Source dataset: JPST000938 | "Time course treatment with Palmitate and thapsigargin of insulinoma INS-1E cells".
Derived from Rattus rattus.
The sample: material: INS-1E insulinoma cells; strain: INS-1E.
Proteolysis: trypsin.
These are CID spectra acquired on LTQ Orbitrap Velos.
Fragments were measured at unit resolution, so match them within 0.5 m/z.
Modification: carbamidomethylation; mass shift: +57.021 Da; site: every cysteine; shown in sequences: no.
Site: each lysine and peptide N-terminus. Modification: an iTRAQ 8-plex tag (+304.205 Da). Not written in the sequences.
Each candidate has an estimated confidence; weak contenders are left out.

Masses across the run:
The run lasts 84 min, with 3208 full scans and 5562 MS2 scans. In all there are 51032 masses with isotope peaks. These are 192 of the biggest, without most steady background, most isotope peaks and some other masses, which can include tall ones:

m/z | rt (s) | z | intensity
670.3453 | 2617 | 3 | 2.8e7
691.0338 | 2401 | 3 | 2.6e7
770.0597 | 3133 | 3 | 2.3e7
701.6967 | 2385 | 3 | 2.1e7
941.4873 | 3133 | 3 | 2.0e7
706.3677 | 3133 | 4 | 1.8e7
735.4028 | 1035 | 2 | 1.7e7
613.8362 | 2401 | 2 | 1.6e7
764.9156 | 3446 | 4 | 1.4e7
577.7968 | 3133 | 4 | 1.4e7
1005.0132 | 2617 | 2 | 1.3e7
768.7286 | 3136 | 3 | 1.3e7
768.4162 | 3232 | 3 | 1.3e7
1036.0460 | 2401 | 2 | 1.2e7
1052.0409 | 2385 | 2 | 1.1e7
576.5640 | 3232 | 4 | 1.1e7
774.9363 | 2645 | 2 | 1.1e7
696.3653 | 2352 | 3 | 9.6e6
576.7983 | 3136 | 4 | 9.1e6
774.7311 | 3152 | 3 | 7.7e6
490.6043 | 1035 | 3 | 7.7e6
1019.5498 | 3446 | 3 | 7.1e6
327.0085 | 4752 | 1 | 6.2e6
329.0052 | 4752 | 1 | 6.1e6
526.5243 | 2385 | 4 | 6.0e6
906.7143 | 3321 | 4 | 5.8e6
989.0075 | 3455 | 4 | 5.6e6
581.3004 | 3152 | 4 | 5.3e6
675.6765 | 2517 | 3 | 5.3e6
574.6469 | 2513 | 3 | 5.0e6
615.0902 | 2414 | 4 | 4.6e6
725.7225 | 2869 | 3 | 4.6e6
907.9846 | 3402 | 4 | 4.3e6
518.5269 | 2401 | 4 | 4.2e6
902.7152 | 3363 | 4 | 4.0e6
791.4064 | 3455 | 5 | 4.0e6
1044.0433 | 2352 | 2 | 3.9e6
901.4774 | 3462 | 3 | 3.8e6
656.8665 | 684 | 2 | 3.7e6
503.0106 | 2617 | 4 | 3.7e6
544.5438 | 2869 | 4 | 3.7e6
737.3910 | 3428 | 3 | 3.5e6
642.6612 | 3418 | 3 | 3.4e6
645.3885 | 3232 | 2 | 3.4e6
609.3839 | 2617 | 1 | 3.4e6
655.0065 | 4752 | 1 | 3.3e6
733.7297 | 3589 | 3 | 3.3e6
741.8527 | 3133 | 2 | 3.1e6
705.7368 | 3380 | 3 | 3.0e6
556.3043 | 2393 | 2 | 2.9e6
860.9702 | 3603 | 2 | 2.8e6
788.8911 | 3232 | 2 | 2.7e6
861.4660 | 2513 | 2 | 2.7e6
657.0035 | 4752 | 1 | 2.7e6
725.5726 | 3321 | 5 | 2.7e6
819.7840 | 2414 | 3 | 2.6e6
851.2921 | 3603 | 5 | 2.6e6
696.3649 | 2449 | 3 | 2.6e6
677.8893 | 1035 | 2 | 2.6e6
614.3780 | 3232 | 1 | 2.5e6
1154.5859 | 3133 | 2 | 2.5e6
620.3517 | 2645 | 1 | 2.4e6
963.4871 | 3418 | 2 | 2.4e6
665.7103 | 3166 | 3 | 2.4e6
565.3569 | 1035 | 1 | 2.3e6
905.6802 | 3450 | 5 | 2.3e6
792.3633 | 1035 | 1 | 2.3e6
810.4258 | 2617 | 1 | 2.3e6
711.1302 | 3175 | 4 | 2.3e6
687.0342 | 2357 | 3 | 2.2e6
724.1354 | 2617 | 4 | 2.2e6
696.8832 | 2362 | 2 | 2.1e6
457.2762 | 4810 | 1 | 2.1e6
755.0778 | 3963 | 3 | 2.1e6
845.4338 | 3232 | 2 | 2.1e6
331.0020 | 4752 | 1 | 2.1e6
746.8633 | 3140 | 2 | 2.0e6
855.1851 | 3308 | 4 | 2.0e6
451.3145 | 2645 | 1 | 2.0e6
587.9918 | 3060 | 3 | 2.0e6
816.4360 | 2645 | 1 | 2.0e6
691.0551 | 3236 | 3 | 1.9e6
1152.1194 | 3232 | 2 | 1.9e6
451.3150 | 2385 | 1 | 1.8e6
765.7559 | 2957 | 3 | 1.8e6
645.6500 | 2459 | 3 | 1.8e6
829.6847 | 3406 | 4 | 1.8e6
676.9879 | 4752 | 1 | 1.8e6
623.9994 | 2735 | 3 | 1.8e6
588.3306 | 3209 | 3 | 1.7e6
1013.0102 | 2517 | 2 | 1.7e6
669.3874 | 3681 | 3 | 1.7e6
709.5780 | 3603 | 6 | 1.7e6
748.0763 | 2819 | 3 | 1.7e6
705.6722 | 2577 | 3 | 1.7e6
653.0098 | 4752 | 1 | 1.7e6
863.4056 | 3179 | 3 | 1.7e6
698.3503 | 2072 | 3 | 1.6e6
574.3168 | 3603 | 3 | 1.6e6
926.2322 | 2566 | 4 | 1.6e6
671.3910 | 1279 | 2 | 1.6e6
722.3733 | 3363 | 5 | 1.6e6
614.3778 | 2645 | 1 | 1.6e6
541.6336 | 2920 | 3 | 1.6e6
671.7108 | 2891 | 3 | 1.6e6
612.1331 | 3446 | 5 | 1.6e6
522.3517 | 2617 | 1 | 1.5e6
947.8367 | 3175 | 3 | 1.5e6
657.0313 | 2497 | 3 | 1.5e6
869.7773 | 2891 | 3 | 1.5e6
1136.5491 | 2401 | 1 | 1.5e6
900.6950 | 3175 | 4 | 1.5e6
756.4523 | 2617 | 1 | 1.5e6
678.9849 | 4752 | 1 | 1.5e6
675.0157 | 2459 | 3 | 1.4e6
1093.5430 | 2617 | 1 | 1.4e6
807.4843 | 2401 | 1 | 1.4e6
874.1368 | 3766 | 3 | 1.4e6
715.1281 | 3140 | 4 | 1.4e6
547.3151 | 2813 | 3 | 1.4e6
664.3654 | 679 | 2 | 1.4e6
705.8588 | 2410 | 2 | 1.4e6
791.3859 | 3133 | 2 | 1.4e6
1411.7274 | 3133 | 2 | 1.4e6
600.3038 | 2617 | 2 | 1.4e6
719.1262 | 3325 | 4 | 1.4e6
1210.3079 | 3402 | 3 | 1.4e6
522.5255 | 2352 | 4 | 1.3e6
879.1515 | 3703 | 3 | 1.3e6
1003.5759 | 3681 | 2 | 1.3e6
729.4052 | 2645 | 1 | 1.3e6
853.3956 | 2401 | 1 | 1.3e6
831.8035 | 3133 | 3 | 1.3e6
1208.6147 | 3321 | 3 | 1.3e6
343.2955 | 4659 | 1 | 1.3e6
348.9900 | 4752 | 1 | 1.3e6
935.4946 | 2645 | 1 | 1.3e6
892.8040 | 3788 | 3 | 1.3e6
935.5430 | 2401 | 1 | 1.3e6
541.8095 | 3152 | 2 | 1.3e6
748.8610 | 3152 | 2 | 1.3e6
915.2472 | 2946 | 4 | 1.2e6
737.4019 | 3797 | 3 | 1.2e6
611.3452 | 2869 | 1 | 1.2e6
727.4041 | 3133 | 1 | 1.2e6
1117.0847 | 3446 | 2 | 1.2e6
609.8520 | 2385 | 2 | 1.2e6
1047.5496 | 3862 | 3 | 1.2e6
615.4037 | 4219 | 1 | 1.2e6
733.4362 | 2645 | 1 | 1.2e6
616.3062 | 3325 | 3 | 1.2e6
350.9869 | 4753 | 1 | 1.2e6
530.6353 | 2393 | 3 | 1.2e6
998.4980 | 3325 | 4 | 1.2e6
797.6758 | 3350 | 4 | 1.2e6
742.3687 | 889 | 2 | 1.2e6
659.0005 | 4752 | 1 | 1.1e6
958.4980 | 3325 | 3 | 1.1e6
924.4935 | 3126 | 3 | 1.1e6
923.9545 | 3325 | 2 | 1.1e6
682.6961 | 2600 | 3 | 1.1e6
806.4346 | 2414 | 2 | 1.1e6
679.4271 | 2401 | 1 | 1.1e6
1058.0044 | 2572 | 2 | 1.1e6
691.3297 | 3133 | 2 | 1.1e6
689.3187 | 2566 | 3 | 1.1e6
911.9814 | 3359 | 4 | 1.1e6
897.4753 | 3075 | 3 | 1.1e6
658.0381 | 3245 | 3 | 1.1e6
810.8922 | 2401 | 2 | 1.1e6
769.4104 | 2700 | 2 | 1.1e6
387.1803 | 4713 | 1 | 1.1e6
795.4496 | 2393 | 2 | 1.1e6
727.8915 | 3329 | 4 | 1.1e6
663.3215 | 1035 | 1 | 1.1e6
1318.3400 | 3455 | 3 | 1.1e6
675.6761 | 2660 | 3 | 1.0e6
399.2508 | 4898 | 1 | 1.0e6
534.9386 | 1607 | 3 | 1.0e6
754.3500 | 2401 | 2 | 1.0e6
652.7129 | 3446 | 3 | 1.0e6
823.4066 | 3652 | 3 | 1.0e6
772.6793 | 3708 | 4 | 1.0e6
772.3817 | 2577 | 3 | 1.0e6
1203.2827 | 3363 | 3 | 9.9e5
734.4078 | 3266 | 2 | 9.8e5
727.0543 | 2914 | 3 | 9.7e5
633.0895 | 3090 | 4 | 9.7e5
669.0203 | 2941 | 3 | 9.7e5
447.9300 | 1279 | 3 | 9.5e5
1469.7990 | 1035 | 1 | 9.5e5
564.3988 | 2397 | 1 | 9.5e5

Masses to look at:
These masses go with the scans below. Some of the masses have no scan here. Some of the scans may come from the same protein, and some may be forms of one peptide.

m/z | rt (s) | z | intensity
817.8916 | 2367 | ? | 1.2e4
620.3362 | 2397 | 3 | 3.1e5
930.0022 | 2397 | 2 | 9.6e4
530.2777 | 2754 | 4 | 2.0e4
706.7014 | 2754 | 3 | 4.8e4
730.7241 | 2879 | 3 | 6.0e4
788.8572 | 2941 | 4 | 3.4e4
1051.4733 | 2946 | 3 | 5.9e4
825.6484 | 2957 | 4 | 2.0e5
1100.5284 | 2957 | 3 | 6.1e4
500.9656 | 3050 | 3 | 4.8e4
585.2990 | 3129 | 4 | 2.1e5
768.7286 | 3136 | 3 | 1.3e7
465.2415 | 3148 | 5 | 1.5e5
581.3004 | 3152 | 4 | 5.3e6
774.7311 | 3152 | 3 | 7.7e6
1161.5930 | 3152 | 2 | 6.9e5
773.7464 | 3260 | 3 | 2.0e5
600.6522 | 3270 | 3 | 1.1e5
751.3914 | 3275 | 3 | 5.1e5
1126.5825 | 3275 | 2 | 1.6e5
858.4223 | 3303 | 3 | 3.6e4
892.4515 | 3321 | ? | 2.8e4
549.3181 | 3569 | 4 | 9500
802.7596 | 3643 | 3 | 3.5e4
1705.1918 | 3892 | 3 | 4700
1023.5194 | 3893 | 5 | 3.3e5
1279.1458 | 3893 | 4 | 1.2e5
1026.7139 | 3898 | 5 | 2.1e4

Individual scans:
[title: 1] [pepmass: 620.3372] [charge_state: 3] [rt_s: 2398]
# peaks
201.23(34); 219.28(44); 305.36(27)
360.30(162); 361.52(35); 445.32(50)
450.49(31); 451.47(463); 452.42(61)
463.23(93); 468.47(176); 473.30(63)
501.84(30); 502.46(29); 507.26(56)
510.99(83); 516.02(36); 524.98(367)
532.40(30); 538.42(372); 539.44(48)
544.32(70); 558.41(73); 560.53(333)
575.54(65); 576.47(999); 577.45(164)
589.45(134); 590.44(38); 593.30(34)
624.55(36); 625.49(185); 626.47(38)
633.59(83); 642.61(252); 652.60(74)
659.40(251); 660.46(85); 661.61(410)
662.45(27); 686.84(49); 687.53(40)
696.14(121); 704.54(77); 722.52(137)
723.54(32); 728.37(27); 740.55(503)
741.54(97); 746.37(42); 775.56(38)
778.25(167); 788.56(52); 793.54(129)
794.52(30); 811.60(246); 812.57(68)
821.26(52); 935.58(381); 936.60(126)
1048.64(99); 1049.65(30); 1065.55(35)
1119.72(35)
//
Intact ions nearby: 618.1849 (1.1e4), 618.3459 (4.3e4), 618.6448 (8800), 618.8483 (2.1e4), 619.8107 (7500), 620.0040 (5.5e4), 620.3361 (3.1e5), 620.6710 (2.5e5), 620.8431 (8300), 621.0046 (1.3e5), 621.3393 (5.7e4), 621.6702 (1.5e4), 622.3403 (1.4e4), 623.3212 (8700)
Match: GTIPDM[Oxidation]IADSSK (prob. 0.99)
From: NEDD8-activating enzyme E1 regulatory subunit (Nae1, A1L122, Rattus norvegicus)
Peak labels:
- y1, 451.47
- y2, 538.42
- y3, 625.49
- y4, 740.55
- y5, 811.60
- y9 2+, 642.61
- b3, 576.47
- b5, 788.56
- b6, 935.58
- b6 2+, 468.47
- b7, 1048.64
- b7 2+, 524.98
- b8, 1119.72
- b8 2+, 560.53
- b10 2+, 661.61
- y4-H2O, 722.52
- y5-H2O, 793.54
- y9-H2O 2+, 633.59
- b2-H2O, 445.32
- b3-H2O, 558.41
- b7-H2O 2+, 516.02
- b11-H2O 2+, 696.14
- b2 or y6 2+, 463.23
- y1 isotope, 452.42
- y2 isotope, 539.44
- b3 isotope, 577.45
- y3 isotope, 626.47
- y4 isotope, 741.54
- y5 isotope, 812.57
- b6 isotope, 936.60
- b7 isotope, 1049.65

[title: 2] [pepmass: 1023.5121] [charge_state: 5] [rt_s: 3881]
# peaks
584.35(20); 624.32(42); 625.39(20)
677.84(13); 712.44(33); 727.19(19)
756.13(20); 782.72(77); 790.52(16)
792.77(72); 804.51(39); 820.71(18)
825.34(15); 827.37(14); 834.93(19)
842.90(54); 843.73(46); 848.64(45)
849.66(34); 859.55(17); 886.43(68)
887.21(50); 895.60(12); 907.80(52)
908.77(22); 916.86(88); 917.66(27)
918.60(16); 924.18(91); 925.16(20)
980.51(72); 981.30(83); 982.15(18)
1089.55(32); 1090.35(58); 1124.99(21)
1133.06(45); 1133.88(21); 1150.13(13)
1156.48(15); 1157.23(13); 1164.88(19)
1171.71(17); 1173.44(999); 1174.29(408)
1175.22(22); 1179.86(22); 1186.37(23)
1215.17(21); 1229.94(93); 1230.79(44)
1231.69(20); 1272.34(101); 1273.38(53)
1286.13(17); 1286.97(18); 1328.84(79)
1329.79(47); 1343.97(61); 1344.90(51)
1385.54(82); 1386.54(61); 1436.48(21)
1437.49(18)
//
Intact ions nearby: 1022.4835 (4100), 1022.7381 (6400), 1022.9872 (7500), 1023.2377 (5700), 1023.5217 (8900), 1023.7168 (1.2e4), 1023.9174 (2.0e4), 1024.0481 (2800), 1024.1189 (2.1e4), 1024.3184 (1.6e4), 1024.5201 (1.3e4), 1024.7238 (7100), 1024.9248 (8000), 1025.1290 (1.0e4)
Match: GFDPSSPVLHELTFQAM[Oxidation]SYDLLPIENDVYKYETSGIGEAR (prob. 0.90)
From: Syntaxin-binding protein 1 (Stxbp1, P61765, Rattus norvegicus)
Peak labels:
- y18 2+, 1173.44
- y19 2+, 1229.94
- y21 2+, 1343.97
- b3, 624.32
- b13 2+, 842.90
- b14 2+, 916.86
- b15 2+, 980.51
- b18 2+, 1133.06
- b20 2+, 1272.34
- b21 2+, 1328.84
- b22 2+, 1385.54
- b3 isotope, 625.39

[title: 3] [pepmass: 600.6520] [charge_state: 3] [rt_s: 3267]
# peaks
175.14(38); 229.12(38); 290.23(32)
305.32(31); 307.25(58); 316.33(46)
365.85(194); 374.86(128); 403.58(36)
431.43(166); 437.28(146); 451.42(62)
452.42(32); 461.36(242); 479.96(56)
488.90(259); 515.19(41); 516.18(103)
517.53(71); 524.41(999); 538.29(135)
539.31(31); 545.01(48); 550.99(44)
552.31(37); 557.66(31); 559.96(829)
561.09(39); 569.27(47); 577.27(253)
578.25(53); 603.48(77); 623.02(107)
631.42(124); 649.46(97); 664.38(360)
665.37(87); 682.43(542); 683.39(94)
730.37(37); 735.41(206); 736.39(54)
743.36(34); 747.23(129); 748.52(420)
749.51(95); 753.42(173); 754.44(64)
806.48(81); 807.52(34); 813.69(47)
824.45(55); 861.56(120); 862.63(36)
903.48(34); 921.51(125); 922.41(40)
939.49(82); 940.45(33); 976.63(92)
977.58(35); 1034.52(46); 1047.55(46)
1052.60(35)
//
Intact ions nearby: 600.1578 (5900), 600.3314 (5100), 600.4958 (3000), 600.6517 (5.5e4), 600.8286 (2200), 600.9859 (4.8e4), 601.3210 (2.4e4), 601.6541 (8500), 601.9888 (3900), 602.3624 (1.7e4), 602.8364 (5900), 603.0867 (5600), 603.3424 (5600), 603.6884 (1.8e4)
Match: GVSTVIDAASGTFDR (prob. 0.99)
From: BCAS3 microtubule associated cell migration factor (Bcas3, A0A8I6GK77, Rattus norvegicus)
Peak labels:
- y1, 175.14
- y2, 290.23
- y3, 437.28
- y4, 538.29
- y7, 753.42
- y8, 824.45
- y9, 939.49
- y10, 1052.60
- b2, 461.36
- b4, 649.46
- b5, 748.52
- b5 2+, 374.86
- b6, 861.56
- b6 2+, 431.43
- b7, 976.63
- b7 2+, 488.90
- b8, 1047.55
- b8 2+, 524.41
- b9 2+, 559.96
- b10 2+, 603.48
- y5-H2O, 577.27
- y6-H2O, 664.38
- y7-H2O, 735.41
- y8-H2O, 806.48
- y9-H2O, 921.51
- y10-H2O, 1034.52
- b4-H2O, 631.42
- b7-H2O 2+, 479.96
- b9-H2O 2+, 550.99
- b11-H2O 2+, 623.02
- b13-H2O 2+, 747.23
- y6 or b12 2+, 682.43
- y4 isotope, 539.31
- y5-H2O isotope, 578.25
- b5 isotope, 749.51
- y7 isotope, 754.44
- y8-H2O isotope, 807.52
- b6 isotope, 862.63
- y9 isotope, 940.45
- b7 isotope, 977.58

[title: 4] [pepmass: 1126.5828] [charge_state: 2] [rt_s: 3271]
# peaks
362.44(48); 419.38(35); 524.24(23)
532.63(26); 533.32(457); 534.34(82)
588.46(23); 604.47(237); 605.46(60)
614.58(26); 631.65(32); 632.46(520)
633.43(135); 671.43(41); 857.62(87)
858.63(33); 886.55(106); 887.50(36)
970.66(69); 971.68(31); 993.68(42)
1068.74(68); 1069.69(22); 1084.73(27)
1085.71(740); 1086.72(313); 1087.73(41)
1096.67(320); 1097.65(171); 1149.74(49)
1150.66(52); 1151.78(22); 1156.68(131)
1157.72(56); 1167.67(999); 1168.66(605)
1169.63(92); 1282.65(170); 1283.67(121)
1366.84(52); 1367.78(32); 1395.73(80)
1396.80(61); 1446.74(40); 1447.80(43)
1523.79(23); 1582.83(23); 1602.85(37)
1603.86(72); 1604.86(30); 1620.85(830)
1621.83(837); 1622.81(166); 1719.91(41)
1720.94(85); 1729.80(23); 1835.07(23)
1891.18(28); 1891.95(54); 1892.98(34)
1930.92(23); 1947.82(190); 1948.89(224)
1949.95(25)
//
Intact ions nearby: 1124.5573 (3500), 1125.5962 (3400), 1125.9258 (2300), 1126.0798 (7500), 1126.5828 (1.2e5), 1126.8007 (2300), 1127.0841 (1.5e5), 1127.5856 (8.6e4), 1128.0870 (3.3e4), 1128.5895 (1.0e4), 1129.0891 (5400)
Match: GGNVPQLDAPISQFYADR (prob. 0.99)
From: Calcium dependent secretion activator (Cadps, A0A8I6B2G7, Rattus norvegicus)
Peak labels:
- y4, 524.24
- y5, 671.43
- y7, 886.55
- y9, 1096.67
- y10, 1167.67
- y11, 1282.65
- y12, 1395.73
- y13, 1523.79
- y14, 1620.85
- y15, 1719.91
- b1, 362.44
- b2, 419.38
- b3, 533.32
- b4, 632.46
- b6, 857.62
- b7, 970.66
- b8, 1085.71
- b9, 1156.68
- b11, 1366.84
- b15, 1891.95
- y10-H2O, 1149.74
- y10-NH3, 1150.66
- y14-H2O, 1602.85
- y14-NH3, 1603.86
- b4-H2O, 614.58
- b8-NH3, 1068.74
- a4, 604.47
- b3 isotope, 534.34
- b4 isotope, 633.43
- b6 isotope, 858.63
- y7 isotope, 887.50
- b7 isotope, 971.68
- b8-NH3 isotope, 1069.69
- b8 isotope, 1086.72
- y9 isotope, 1097.65
- y10-NH3 isotope, 1151.78
- b9 isotope, 1157.72
- y10 isotope, 1168.66
- y11 isotope, 1283.67
- b11 isotope, 1367.78
- y12 isotope, 1396.80
- y14-NH3 isotope, 1604.86
- y14 isotope, 1621.83
- b15 isotope, 1892.98

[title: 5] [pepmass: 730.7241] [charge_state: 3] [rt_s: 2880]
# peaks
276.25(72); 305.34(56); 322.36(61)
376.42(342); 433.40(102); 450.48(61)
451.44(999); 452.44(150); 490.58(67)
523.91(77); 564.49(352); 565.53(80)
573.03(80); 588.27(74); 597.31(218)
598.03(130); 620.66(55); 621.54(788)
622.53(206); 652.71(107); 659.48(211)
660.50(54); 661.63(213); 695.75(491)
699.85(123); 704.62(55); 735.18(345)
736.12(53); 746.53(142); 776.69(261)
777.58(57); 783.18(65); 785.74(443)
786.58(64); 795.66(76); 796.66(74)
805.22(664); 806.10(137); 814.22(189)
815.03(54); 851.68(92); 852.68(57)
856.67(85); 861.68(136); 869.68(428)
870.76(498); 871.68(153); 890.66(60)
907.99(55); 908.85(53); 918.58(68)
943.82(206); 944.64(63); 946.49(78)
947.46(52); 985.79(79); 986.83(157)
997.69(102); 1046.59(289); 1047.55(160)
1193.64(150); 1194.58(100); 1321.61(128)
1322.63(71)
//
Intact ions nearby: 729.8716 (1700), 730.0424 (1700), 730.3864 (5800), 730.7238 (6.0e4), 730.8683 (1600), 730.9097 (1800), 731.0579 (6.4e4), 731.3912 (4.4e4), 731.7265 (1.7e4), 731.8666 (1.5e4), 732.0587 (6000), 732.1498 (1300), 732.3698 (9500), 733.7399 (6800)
Match: AGPESDGQFQFTGIK (prob. 0.99)
From: ATP synthase F(0) complex subunit k, mitochondrial (Atp5mk, Q9JJW3, Rattus norvegicus)
Peak labels:
- y1, 451.44
- y2, 564.49
- y3, 621.54
- y5, 869.68
- y6, 997.69
- y7 2+, 573.03
- y14 2+, 907.99
- b1, 376.42
- b2, 433.40
- b4, 659.48
- b5, 746.53
- b7, 918.58
- b8, 1046.59
- b8 2+, 523.91
- b9, 1193.64
- b9 2+, 597.31
- b10, 1321.61
- b10 2+, 661.63
- b11 2+, 735.18
- b12 2+, 785.74
- b13 2+, 814.22
- b14 2+, 870.76
- y4-H2O, 704.62
- y5-H2O, 851.68
- b10-H2O 2+, 652.71
- b12-H2O 2+, 776.69
- b13-H2O 2+, 805.22
- b14-H2O 2+ or b6, 861.68
- y1 isotope, 452.44
- y2 isotope, 565.53
- y3 isotope, 622.53
- b4 isotope, 660.50
- b8 isotope, 1047.55
- b9 isotope, 1194.58
- b10 isotope, 1322.63

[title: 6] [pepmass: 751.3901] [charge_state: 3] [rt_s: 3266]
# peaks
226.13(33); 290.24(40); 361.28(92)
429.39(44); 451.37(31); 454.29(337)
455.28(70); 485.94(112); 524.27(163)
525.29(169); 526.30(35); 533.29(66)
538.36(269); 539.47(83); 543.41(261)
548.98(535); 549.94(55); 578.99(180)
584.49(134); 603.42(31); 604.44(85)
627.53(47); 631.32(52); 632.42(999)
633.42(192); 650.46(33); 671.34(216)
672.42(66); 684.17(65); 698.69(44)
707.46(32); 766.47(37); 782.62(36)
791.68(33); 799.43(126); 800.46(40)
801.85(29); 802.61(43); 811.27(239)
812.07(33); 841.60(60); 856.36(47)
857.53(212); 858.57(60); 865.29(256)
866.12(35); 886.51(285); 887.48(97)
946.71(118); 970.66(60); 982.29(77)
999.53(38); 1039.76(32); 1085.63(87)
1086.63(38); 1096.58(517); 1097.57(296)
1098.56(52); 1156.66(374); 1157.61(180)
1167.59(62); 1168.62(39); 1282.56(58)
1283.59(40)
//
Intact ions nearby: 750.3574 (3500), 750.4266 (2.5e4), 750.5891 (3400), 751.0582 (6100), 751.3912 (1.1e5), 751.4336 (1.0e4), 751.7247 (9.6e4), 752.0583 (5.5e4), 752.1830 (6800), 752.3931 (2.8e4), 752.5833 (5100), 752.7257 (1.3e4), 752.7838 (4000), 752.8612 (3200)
The same neutral mass as scan 4, in a different charge state and at about the same time. The peaks in common include that scan's b8, b9, y4, y5, y7, y9, y10 and y11.
Match: GGNVPQLDAPISQFYADR (prob. 0.99)
From: Calcium dependent secretion activator (Cadps, A0A8I6B2G7, Rattus norvegicus)
Peak labels:
- y2, 290.24
- y3, 361.28
- y4, 524.27
- y5, 671.34
- y6, 799.43
- y7, 886.51
- y8, 999.53
- y9, 1096.58
- y9 2+, 548.98
- y10, 1167.59
- y10 2+, 584.49
- y11, 1282.56
- y14 2+, 811.27
- b3, 533.29
- b4, 632.42
- b6, 857.53
- b7, 970.66
- b7 2+, 485.94
- b8, 1085.63
- b8 2+, 543.41
- b9, 1156.66
- b9 2+, 578.99
- b10 2+, 627.53
- b11 2+, 684.17
- b13 2+, 791.68
- b14 2+, 865.29
- b15 2+, 946.71
- b16 2+, 982.29
- b17 2+, 1039.76
- a4, 604.44
- b4 isotope, 633.42
- y5 isotope, 672.42
- y6 isotope, 800.46
- b6 isotope, 858.57
- y7 isotope, 887.48
- b8 isotope, 1086.63
- y9 isotope, 1097.57
- b9 isotope, 1157.61
- y10 isotope, 1168.62
- y11 isotope, 1283.59

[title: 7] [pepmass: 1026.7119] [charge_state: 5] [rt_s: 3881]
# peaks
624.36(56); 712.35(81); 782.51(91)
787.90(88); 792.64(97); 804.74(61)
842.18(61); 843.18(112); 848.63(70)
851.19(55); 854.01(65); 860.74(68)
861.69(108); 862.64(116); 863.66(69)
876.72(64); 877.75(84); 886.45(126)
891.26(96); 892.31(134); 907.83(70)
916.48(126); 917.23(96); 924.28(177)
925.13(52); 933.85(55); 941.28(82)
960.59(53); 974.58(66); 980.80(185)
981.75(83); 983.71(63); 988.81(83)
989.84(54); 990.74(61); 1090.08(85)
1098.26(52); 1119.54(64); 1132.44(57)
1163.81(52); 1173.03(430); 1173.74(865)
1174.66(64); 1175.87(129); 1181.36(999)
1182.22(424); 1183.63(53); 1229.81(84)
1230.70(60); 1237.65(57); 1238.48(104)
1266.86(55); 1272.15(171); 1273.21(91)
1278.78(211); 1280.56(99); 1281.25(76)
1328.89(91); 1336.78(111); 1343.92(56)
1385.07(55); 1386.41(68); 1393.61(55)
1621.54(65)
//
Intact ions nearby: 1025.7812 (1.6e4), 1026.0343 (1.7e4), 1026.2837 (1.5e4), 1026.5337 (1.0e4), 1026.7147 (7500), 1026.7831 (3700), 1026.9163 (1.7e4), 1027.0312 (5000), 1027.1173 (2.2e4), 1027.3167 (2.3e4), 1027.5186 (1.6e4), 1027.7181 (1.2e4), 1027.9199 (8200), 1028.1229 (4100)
Match: GFDPSSPVLHELTFQAM[Dioxidation]SYDLLPIENDVYKYETSGIGEAR (prob. 0.35)
From: Syntaxin-binding protein 1 (Stxbp1, P61765, Rattus norvegicus), if the peptide is right
Peak labels:
- y18 2+, 1173.03
- y19 2+, 1229.81
- y21 2+, 1343.92
- b3, 624.36
- b12 2+, 792.64
- b13 2+, 843.18
- b14 2+, 916.48
- b15 2+, 980.80
- b20 2+, 1280.56
- b21 2+, 1336.78
- b7-H2O, 974.58

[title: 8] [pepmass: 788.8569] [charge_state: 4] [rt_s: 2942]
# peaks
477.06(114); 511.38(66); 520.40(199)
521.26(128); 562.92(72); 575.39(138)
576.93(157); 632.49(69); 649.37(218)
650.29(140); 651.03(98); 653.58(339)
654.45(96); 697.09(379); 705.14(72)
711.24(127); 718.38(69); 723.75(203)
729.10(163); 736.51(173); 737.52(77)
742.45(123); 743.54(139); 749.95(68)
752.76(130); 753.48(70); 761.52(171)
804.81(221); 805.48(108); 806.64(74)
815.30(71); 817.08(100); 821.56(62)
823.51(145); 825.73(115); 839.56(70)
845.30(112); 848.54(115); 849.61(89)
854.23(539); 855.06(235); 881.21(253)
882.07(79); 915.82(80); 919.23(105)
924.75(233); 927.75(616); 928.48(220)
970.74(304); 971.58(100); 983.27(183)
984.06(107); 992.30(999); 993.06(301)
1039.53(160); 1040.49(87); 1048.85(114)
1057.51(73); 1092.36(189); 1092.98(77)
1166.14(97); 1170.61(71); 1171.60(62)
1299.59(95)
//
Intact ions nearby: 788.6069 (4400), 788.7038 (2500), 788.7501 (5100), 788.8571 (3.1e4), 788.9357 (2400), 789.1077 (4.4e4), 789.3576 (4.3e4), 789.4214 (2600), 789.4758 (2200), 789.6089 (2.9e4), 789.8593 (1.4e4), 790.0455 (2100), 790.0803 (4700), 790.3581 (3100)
Match: SEQSSM[Oxidation]SIEFGQESPEHSLAM[Oxidation]DFSR (prob. 0.99)
From: Microtubule-associated protein 1B (Map1b, P15205, Rattus norvegicus)
Peak labels:
- y6, 742.45
- y11 2+, 653.58
- y12 2+, 697.09
- y13 2+, 761.52
- y14 2+, 825.73
- y15 2+, 854.23
- y16 2+, 927.75
- y17 2+, 992.30
- y18 2+, 1048.85
- y19 2+, 1092.36
- b3, 649.37
- b4, 736.51
- b5, 823.51
- b6, 970.74
- b7, 1057.51
- b8, 1170.61
- b9, 1299.59
- b13 2+, 881.21
- b14 2+, 924.75
- b3-NH3, 632.49
- b4-H2O, 718.38
- b5-H2O, 805.48
- b7-H2O or y18-H2O 2+, 1039.53
- b4 isotope, 737.52
- b6 isotope, 971.58
- b8 isotope, 1171.60

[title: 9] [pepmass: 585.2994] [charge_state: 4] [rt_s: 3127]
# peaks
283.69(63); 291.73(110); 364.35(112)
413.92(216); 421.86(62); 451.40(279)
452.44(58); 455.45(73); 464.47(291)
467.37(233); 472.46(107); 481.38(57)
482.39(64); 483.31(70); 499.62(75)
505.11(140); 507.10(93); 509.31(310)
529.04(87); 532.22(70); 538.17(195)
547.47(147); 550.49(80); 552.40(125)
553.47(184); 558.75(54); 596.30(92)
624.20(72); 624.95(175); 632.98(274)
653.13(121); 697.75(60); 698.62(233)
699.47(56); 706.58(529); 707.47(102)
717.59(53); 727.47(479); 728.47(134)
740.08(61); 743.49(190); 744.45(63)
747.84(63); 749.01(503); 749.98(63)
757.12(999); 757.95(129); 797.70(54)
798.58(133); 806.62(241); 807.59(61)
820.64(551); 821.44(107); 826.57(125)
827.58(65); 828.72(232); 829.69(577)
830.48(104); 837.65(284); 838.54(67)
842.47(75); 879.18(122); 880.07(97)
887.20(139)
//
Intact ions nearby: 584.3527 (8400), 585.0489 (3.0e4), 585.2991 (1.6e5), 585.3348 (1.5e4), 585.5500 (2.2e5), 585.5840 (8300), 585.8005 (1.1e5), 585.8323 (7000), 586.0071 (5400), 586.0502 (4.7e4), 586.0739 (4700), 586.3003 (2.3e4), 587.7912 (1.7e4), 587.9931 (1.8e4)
Match: GFAFVTFDDH[Oxidation]DTVDK (prob. 0.65)
From: Heterogeneous nuclear ribonucleoprotein A3 (Hnrnpa3, Q6URK4, Rattus norvegicus), if the peptide is right
Peak labels:
- y1, 451.40
- y2 2+, 283.69
- y8 2+, 632.98
- y9 2+, 706.58
- y10 2+, 757.12
- y10 3+, 505.11
- y11 2+, 806.62
- b2, 509.31
- b4, 727.47
- b5, 826.57
- b9 2+, 653.13
- b12 2+, 837.65
- b13 2+, 887.20
- b7-H2O 2+, 529.04
- a2, 481.38
- a3, 552.40
- b7 2+ or y11 3+, 538.17
- y1 isotope, 452.44
- b4 isotope, 728.47
- b5 isotope, 827.58

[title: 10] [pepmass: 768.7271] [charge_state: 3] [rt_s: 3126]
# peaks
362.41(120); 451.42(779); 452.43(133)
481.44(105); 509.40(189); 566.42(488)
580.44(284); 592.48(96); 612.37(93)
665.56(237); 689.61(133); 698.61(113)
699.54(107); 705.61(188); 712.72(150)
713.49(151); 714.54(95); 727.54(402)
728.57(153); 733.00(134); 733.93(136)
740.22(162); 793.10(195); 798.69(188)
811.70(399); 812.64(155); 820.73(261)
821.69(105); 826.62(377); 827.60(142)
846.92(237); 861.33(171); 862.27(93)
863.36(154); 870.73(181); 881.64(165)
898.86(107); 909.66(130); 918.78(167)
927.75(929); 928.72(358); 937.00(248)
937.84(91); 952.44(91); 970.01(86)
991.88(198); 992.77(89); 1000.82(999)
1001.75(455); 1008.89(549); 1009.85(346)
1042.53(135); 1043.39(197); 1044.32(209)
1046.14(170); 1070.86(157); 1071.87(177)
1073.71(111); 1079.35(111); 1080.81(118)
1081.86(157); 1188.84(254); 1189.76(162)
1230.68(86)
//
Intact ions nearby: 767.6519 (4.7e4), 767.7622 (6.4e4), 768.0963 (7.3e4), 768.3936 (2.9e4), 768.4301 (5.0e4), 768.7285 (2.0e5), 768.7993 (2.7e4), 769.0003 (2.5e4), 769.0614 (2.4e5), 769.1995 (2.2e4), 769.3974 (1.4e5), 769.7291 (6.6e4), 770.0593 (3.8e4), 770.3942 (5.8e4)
Match: GFAFVTFDD[Dehydrated]HDTVDK (prob. 0.25); GFAFVT[Dehydrated]FDDHDTVDK (prob. 0.20); GFAFVTFDDHDT[Dehydrated]VDK (prob. 0.20); GFAFVTFDDHD[Dehydrated]TVDK (prob. 0.15)
Positional isomers that this scan does not fully resolve.
From: Heterogeneous nuclear ribonucleoprotein A3 (Hnrnpa3, Q6URK4, Rattus norvegicus), if the peptide is right
Peak labels (best match):
- y1, 451.42
- y2, 566.42
- y3, 665.56
- y5, 881.64
- y8, 1230.68
- y9 2+, 689.61
- y10 2+, 740.22
- y12 2+, 863.36
- y13 2+, 898.86
- b1, 362.41
- b2, 509.40
- b3, 580.44
- b4, 727.54
- b5, 826.62
- b10 2+, 712.72
- b12 2+, 820.73
- b6-H2O, 909.66
- b12-H2O 2+, 811.70
- a2, 481.44
- b14 2+ or b6, 927.75
- y1 isotope, 452.43
- b4 isotope, 728.57
- b5 isotope, 827.60

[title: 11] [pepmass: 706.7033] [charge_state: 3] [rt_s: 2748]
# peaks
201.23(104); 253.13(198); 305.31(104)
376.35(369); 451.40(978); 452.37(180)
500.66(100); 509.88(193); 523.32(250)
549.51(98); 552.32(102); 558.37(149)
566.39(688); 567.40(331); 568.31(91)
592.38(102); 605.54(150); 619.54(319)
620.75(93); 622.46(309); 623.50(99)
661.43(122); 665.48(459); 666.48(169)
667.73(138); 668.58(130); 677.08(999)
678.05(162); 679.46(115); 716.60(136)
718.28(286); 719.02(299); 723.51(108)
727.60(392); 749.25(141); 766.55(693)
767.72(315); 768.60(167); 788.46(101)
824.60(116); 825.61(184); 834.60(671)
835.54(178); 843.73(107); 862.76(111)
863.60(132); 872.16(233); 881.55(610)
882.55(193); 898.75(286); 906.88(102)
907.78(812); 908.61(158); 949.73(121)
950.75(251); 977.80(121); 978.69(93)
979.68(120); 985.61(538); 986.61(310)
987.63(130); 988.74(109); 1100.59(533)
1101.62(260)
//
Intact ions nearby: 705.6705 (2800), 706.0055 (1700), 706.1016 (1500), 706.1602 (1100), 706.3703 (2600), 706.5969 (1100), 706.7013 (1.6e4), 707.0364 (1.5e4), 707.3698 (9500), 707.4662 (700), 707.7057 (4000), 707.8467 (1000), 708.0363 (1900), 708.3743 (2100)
Match: AFVTFDDHDTVDK (prob. 0.99)
From: Heterogeneous nuclear ribonucleoprotein A3 (Hnrnpa3, Q6URK4, Rattus norvegicus)
Peak labels:
- y1, 451.40
- y2, 566.39
- y3, 665.48
- y4, 766.55
- y5, 881.55
- y6 2+, 509.88
- y10 2+, 749.25
- y12 2+, 872.16
- b1, 376.35
- b2, 523.32
- b3, 622.46
- b4, 723.51
- b6, 985.61
- b7, 1100.59
- b8 2+, 619.54
- b9 2+, 677.08
- b10 2+, 727.60
- b12 2+, 834.60
- b12-H2O 2+, 825.61
- y1 isotope, 452.37
- b3 isotope, 623.50
- y3 isotope, 666.48
- y4 isotope, 767.72
- y5 isotope, 882.55
- b6 isotope, 986.61
- b7 isotope, 1101.62

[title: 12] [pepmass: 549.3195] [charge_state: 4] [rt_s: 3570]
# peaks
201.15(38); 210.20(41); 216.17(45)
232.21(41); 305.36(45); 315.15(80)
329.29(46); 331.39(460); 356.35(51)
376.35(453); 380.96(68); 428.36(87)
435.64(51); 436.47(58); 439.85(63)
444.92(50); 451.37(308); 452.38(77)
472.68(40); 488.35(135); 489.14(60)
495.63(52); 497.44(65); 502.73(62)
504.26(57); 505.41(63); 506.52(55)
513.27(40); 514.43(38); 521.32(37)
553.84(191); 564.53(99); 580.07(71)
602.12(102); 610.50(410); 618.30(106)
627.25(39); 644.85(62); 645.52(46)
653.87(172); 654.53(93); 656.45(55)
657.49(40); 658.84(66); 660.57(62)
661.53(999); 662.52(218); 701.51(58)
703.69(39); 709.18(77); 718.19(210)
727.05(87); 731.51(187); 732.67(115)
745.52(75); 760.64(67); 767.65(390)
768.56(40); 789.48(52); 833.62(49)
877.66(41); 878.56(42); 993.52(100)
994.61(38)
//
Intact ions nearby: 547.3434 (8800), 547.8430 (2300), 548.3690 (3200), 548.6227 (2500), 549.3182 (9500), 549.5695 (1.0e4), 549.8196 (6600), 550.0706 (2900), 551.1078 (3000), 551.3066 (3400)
Match: APEEFDLLSQVPLK (prob. 0.99)
From: Trimethyllysine dioxygenase, mitochondrial (Tmlhe, Q91ZW6, Rattus norvegicus)
Peak labels:
- y1, 451.37
- y2, 564.53
- y3, 661.53
- y3 2+, 331.39
- y4, 760.64
- y6 2+, 488.35
- b1, 376.35
- b4, 731.51
- b5, 878.56
- b6, 993.52
- b7 2+, 553.84
- b8 2+, 610.50
- b9 2+, 653.87
- b10 2+, 718.19
- b11 2+, 767.65
- y1 isotope, 452.38
- y3 isotope, 662.52
- b6 isotope, 994.61

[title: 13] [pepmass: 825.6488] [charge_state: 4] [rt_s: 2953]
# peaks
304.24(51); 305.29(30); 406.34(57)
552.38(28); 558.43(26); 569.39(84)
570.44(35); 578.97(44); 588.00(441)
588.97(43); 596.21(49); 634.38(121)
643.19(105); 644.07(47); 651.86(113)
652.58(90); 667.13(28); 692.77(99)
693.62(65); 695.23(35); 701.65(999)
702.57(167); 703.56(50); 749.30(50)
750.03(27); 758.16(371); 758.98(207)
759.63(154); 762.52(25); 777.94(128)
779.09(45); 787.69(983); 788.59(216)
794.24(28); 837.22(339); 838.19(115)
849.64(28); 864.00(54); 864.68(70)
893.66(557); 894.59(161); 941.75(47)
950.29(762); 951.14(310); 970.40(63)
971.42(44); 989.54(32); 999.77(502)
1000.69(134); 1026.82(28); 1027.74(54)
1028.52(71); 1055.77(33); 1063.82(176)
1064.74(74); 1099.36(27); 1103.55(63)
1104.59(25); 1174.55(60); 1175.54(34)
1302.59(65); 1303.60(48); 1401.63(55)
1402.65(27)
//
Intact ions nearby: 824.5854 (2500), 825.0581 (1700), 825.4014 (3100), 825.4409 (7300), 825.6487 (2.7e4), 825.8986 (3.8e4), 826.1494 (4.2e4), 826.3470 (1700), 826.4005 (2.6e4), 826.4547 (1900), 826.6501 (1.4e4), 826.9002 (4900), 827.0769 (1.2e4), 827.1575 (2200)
Match: TYSW[Dioxidation]DNAQVLLVGNKCDM[Oxidation]EDER (prob. 0.85)
From: Ras-related protein Rab-3A (Rab3a, P63012, Rattus norvegicus)
Peak labels:
- y2, 304.24
- y5, 695.23
- y7, 970.40
- y10 2+, 787.69
- y11 2+, 837.22
- y12 2+, 893.66
- y13 2+, 950.29
- y14 2+, 999.77
- y15 2+, 1063.82
- y16 2+, 1099.36
- b1, 406.34
- b2, 569.39
- b5, 989.54
- b6, 1103.55
- b7, 1174.55
- b7 2+, 588.00
- b8, 1302.59
- b8 2+, 651.86
- b9, 1401.63
- b10 2+, 758.16
- b12 2+, 864.00
- b9 2+ or y8 2+, 701.65
- b2 isotope, 570.44
- b6 isotope, 1104.59
- b7 isotope, 1175.54
- b8 isotope, 1303.60

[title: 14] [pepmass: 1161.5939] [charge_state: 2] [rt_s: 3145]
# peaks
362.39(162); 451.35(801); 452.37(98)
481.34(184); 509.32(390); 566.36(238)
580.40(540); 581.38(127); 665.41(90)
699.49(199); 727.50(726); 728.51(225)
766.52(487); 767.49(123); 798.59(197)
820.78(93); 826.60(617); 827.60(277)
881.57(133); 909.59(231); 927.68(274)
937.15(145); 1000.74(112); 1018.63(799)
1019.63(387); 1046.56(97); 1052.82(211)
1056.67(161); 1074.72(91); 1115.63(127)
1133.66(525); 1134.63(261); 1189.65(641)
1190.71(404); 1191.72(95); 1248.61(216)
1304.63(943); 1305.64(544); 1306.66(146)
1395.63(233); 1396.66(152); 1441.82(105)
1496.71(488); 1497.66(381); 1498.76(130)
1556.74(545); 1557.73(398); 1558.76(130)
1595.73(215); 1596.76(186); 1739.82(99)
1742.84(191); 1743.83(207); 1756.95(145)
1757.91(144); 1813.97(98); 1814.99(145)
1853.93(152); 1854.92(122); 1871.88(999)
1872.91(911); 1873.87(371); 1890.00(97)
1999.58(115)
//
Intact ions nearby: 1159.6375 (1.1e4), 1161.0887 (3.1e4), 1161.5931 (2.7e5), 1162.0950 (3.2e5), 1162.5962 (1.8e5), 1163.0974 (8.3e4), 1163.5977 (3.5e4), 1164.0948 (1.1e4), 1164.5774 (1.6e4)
Relative to scan 11, the neutral mass is about 204.09 Da heavier. The peaks in common include scan 11's y1, y2, y3, y4 and y5. Shifted by that mass: scan 11's b1 to 580.40 (b3 here), b2 to 727.50 (b4 here), b3 to 826.60 (b5 here), b4 to 927.68 (b6 here), b6 to 1189.65 (b8 here).
Match: GFAFVTFDDHDTVDK (prob. 0.99)
From: Heterogeneous nuclear ribonucleoprotein A3 (Hnrnpa3, Q6URK4, Rattus norvegicus)
Peak labels:
- y1, 451.35
- y2, 566.36
- y3, 665.41
- y4, 766.52
- y5, 881.57
- y6, 1018.63
- y7, 1133.66
- y8, 1248.61
- y9, 1395.63
- y10, 1496.71
- y11, 1595.73
- y12, 1742.84
- y13, 1813.97
- b1, 362.39
- b2, 509.32
- b3, 580.40
- b4, 727.50
- b5, 826.60
- b6, 927.68
- b7, 1074.72
- b8, 1189.65
- b9, 1304.63
- b10, 1441.82
- b11, 1556.74
- b13, 1756.95
- b14, 1871.88
- y7-H2O, 1115.63
- b6-H2O, 909.59
- b7-H2O, 1056.67
- b14-H2O, 1853.93
- a2, 481.34
- a4, 699.49
- y11 2+ or a5, 798.59
- y1 isotope, 452.37
- b3 isotope, 581.38
- b4 isotope, 728.51
- y4 isotope, 767.49
- b5 isotope, 827.60
- y6 isotope, 1019.63
- y7 isotope, 1134.63
- b8 isotope, 1190.71
- b9 isotope, 1305.64
- y9 isotope, 1396.66
- y10 isotope, 1497.66
- b11 isotope, 1557.73
- y11 isotope, 1596.76
- y12 isotope, 1743.83
- b13 isotope, 1757.91
- b14-H2O isotope, 1854.92
- b14 isotope, 1872.91

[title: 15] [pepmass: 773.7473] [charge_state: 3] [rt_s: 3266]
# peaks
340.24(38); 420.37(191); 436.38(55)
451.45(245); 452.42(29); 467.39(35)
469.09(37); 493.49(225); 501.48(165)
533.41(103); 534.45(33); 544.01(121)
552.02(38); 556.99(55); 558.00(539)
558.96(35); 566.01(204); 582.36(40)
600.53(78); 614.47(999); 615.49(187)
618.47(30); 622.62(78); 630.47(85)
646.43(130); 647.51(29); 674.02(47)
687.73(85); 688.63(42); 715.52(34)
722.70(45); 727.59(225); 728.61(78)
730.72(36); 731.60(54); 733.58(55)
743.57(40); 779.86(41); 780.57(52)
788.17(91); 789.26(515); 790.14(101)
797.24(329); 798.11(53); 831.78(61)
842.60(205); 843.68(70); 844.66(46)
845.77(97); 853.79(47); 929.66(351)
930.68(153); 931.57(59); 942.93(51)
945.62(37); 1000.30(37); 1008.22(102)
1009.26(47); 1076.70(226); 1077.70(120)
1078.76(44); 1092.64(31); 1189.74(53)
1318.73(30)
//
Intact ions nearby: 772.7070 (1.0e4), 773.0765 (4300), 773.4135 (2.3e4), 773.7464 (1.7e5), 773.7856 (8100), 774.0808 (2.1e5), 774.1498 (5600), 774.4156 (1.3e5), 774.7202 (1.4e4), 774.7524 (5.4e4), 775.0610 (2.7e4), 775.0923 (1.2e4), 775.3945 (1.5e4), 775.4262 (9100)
Match: DLISH[Oxidation]DELFSDIYK (prob. 0.70)
From: Translationally-controlled tumor protein (Tpt1, P63029, Rattus norvegicus), if the peptide is right
Peak labels:
- y1, 451.45
- y2, 614.47
- y3, 727.59
- y4, 842.60
- y5, 929.66
- y6, 1076.70
- y7, 1189.74
- y8, 1318.73
- b1, 420.37
- b2, 533.41
- b3, 646.43
- b4, 733.58
- b6 2+, 501.48
- b7 2+, 566.01
- b8 2+, 622.62
- b11 2+, 797.24
- b4-H2O, 715.52
- b11-H2O 2+, 788.17
- a3, 618.47
- y1 isotope, 452.42
- b2 isotope, 534.45
- y2 isotope, 615.49
- b3 isotope, 647.51
- y3 isotope, 728.61
- y4 isotope, 843.68
- y5 isotope, 930.68
- y6 isotope, 1077.70

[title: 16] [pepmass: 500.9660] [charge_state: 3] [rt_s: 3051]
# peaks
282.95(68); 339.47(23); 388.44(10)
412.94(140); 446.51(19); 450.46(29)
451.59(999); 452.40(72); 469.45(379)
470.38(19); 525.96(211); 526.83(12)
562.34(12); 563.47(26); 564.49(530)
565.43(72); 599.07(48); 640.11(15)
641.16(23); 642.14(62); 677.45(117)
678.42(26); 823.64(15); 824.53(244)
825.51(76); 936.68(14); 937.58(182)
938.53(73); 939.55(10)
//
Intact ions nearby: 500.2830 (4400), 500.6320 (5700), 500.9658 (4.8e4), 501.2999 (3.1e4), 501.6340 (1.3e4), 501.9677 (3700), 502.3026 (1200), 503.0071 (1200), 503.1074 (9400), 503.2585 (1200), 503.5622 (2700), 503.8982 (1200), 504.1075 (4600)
Match: DAADFLLK (prob. 0.99)
From: Death-associated protein kinase 1 (Dapk1, A0A0G2K5V8, Rattus norvegicus)
Peak labels:
- y1, 451.59
- y2, 564.49
- y2 2+, 282.95
- b4, 677.45
- b5, 824.53
- b6, 937.58
- b6 2+, 469.45
- b7 2+, 525.96
- b5 2+ or y4 2+, 412.94
- y1 isotope, 452.40
- y2 isotope, 565.43
- b4 isotope, 678.42
- b5 isotope, 825.51
- b6 isotope, 938.53

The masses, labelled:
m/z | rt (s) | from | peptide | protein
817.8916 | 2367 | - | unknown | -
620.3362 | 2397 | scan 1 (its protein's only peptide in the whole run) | GTIPDM[Oxidation]IADSSK | Nae1 (rests on one peptide)
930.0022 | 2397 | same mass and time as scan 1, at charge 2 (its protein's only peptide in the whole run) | GTIPDM[Oxidation]IADSSK | Nae1 (rests on one peptide)
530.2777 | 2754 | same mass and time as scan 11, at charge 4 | AFVTFDDHDTVDK | Hnrnpa3
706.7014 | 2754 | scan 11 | AFVTFDDHDTVDK | Hnrnpa3
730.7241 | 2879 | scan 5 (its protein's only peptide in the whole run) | AGPESDGQFQFTGIK | Atp5mk (rests on one peptide)
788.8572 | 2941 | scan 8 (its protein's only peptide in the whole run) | SEQSSM[Oxidation]SIEFGQESPEHSLAM[Oxidation]DFSR | Map1b (rests on one peptide)
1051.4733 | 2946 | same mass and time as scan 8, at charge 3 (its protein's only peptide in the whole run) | SEQSSM[Oxidation]SIEFGQESPEHSLAM[Oxidation]DFSR | Map1b (rests on one peptide)
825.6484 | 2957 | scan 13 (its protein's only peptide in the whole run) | TYSW[Dioxidation]DNAQVLLVGNKCDM[Oxidation]EDER | Rab3a (rests on one peptide)
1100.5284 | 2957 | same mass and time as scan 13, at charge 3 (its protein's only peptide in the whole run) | TYSW[Dioxidation]DNAQVLLVGNKCDM[Oxidation]EDER | Rab3a (rests on one peptide)
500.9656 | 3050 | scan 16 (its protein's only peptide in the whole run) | DAADFLLK | Dapk1 (rests on one peptide)
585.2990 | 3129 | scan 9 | GFAFVTFDDH[Oxidation]DTVDK (uncertain) | Hnrnpa3, if the peptide is right
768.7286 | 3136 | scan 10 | GFAFVTFDD[Dehydrated]HDTVDK (only a guess) | Hnrnpa3, if the peptide is right
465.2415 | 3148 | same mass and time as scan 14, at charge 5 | GFAFVTFDDHDTVDK | Hnrnpa3
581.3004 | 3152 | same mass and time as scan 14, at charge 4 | GFAFVTFDDHDTVDK | Hnrnpa3
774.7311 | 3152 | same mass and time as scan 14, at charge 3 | GFAFVTFDDHDTVDK | Hnrnpa3
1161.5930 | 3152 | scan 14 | GFAFVTFDDHDTVDK | Hnrnpa3
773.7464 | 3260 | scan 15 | DLISH[Oxidation]DELFSDIYK (uncertain) | Tpt1, if the peptide is right
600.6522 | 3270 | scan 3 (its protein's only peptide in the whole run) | GVSTVIDAASGTFDR | Bcas3 (rests on one peptide)
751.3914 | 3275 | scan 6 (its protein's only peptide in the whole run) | GGNVPQLDAPISQFYADR | Cadps (rests on one peptide)
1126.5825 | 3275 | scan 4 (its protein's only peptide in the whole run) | GGNVPQLDAPISQFYADR | Cadps (rests on one peptide)
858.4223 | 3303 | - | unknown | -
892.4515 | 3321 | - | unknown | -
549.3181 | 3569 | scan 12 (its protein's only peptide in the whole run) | APEEFDLLSQVPLK | Tmlhe (rests on one peptide)
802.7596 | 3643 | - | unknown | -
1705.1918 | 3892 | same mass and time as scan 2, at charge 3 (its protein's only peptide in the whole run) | GFDPSSPVLHELTFQAM[Oxidation]SYDLLPIENDVYKYETSGIGEAR | Stxbp1 (rests on one peptide)
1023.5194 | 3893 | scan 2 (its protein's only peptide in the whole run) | GFDPSSPVLHELTFQAM[Oxidation]SYDLLPIENDVYKYETSGIGEAR | Stxbp1 (rests on one peptide)
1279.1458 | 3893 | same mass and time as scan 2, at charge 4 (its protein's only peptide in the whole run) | GFDPSSPVLHELTFQAM[Oxidation]SYDLLPIENDVYKYETSGIGEAR | Stxbp1 (rests on one peptide)
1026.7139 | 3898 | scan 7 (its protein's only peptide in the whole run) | GFDPSSPVLHELTFQAM[Dioxidation]SYDLLPIENDVYKYETSGIGEAR (only a guess) | Stxbp1, if the peptide is right (rests on one peptide)

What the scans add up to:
- Scans 11 and 14: 2 peptides of Heterogeneous nuclear ribonucleoprotein A3 (Hnrnpa3, Q6URK4, Rattus norvegicus). These scans cover residues 168-182 of its 379 residues. Scans 9 and 10 may belong here too.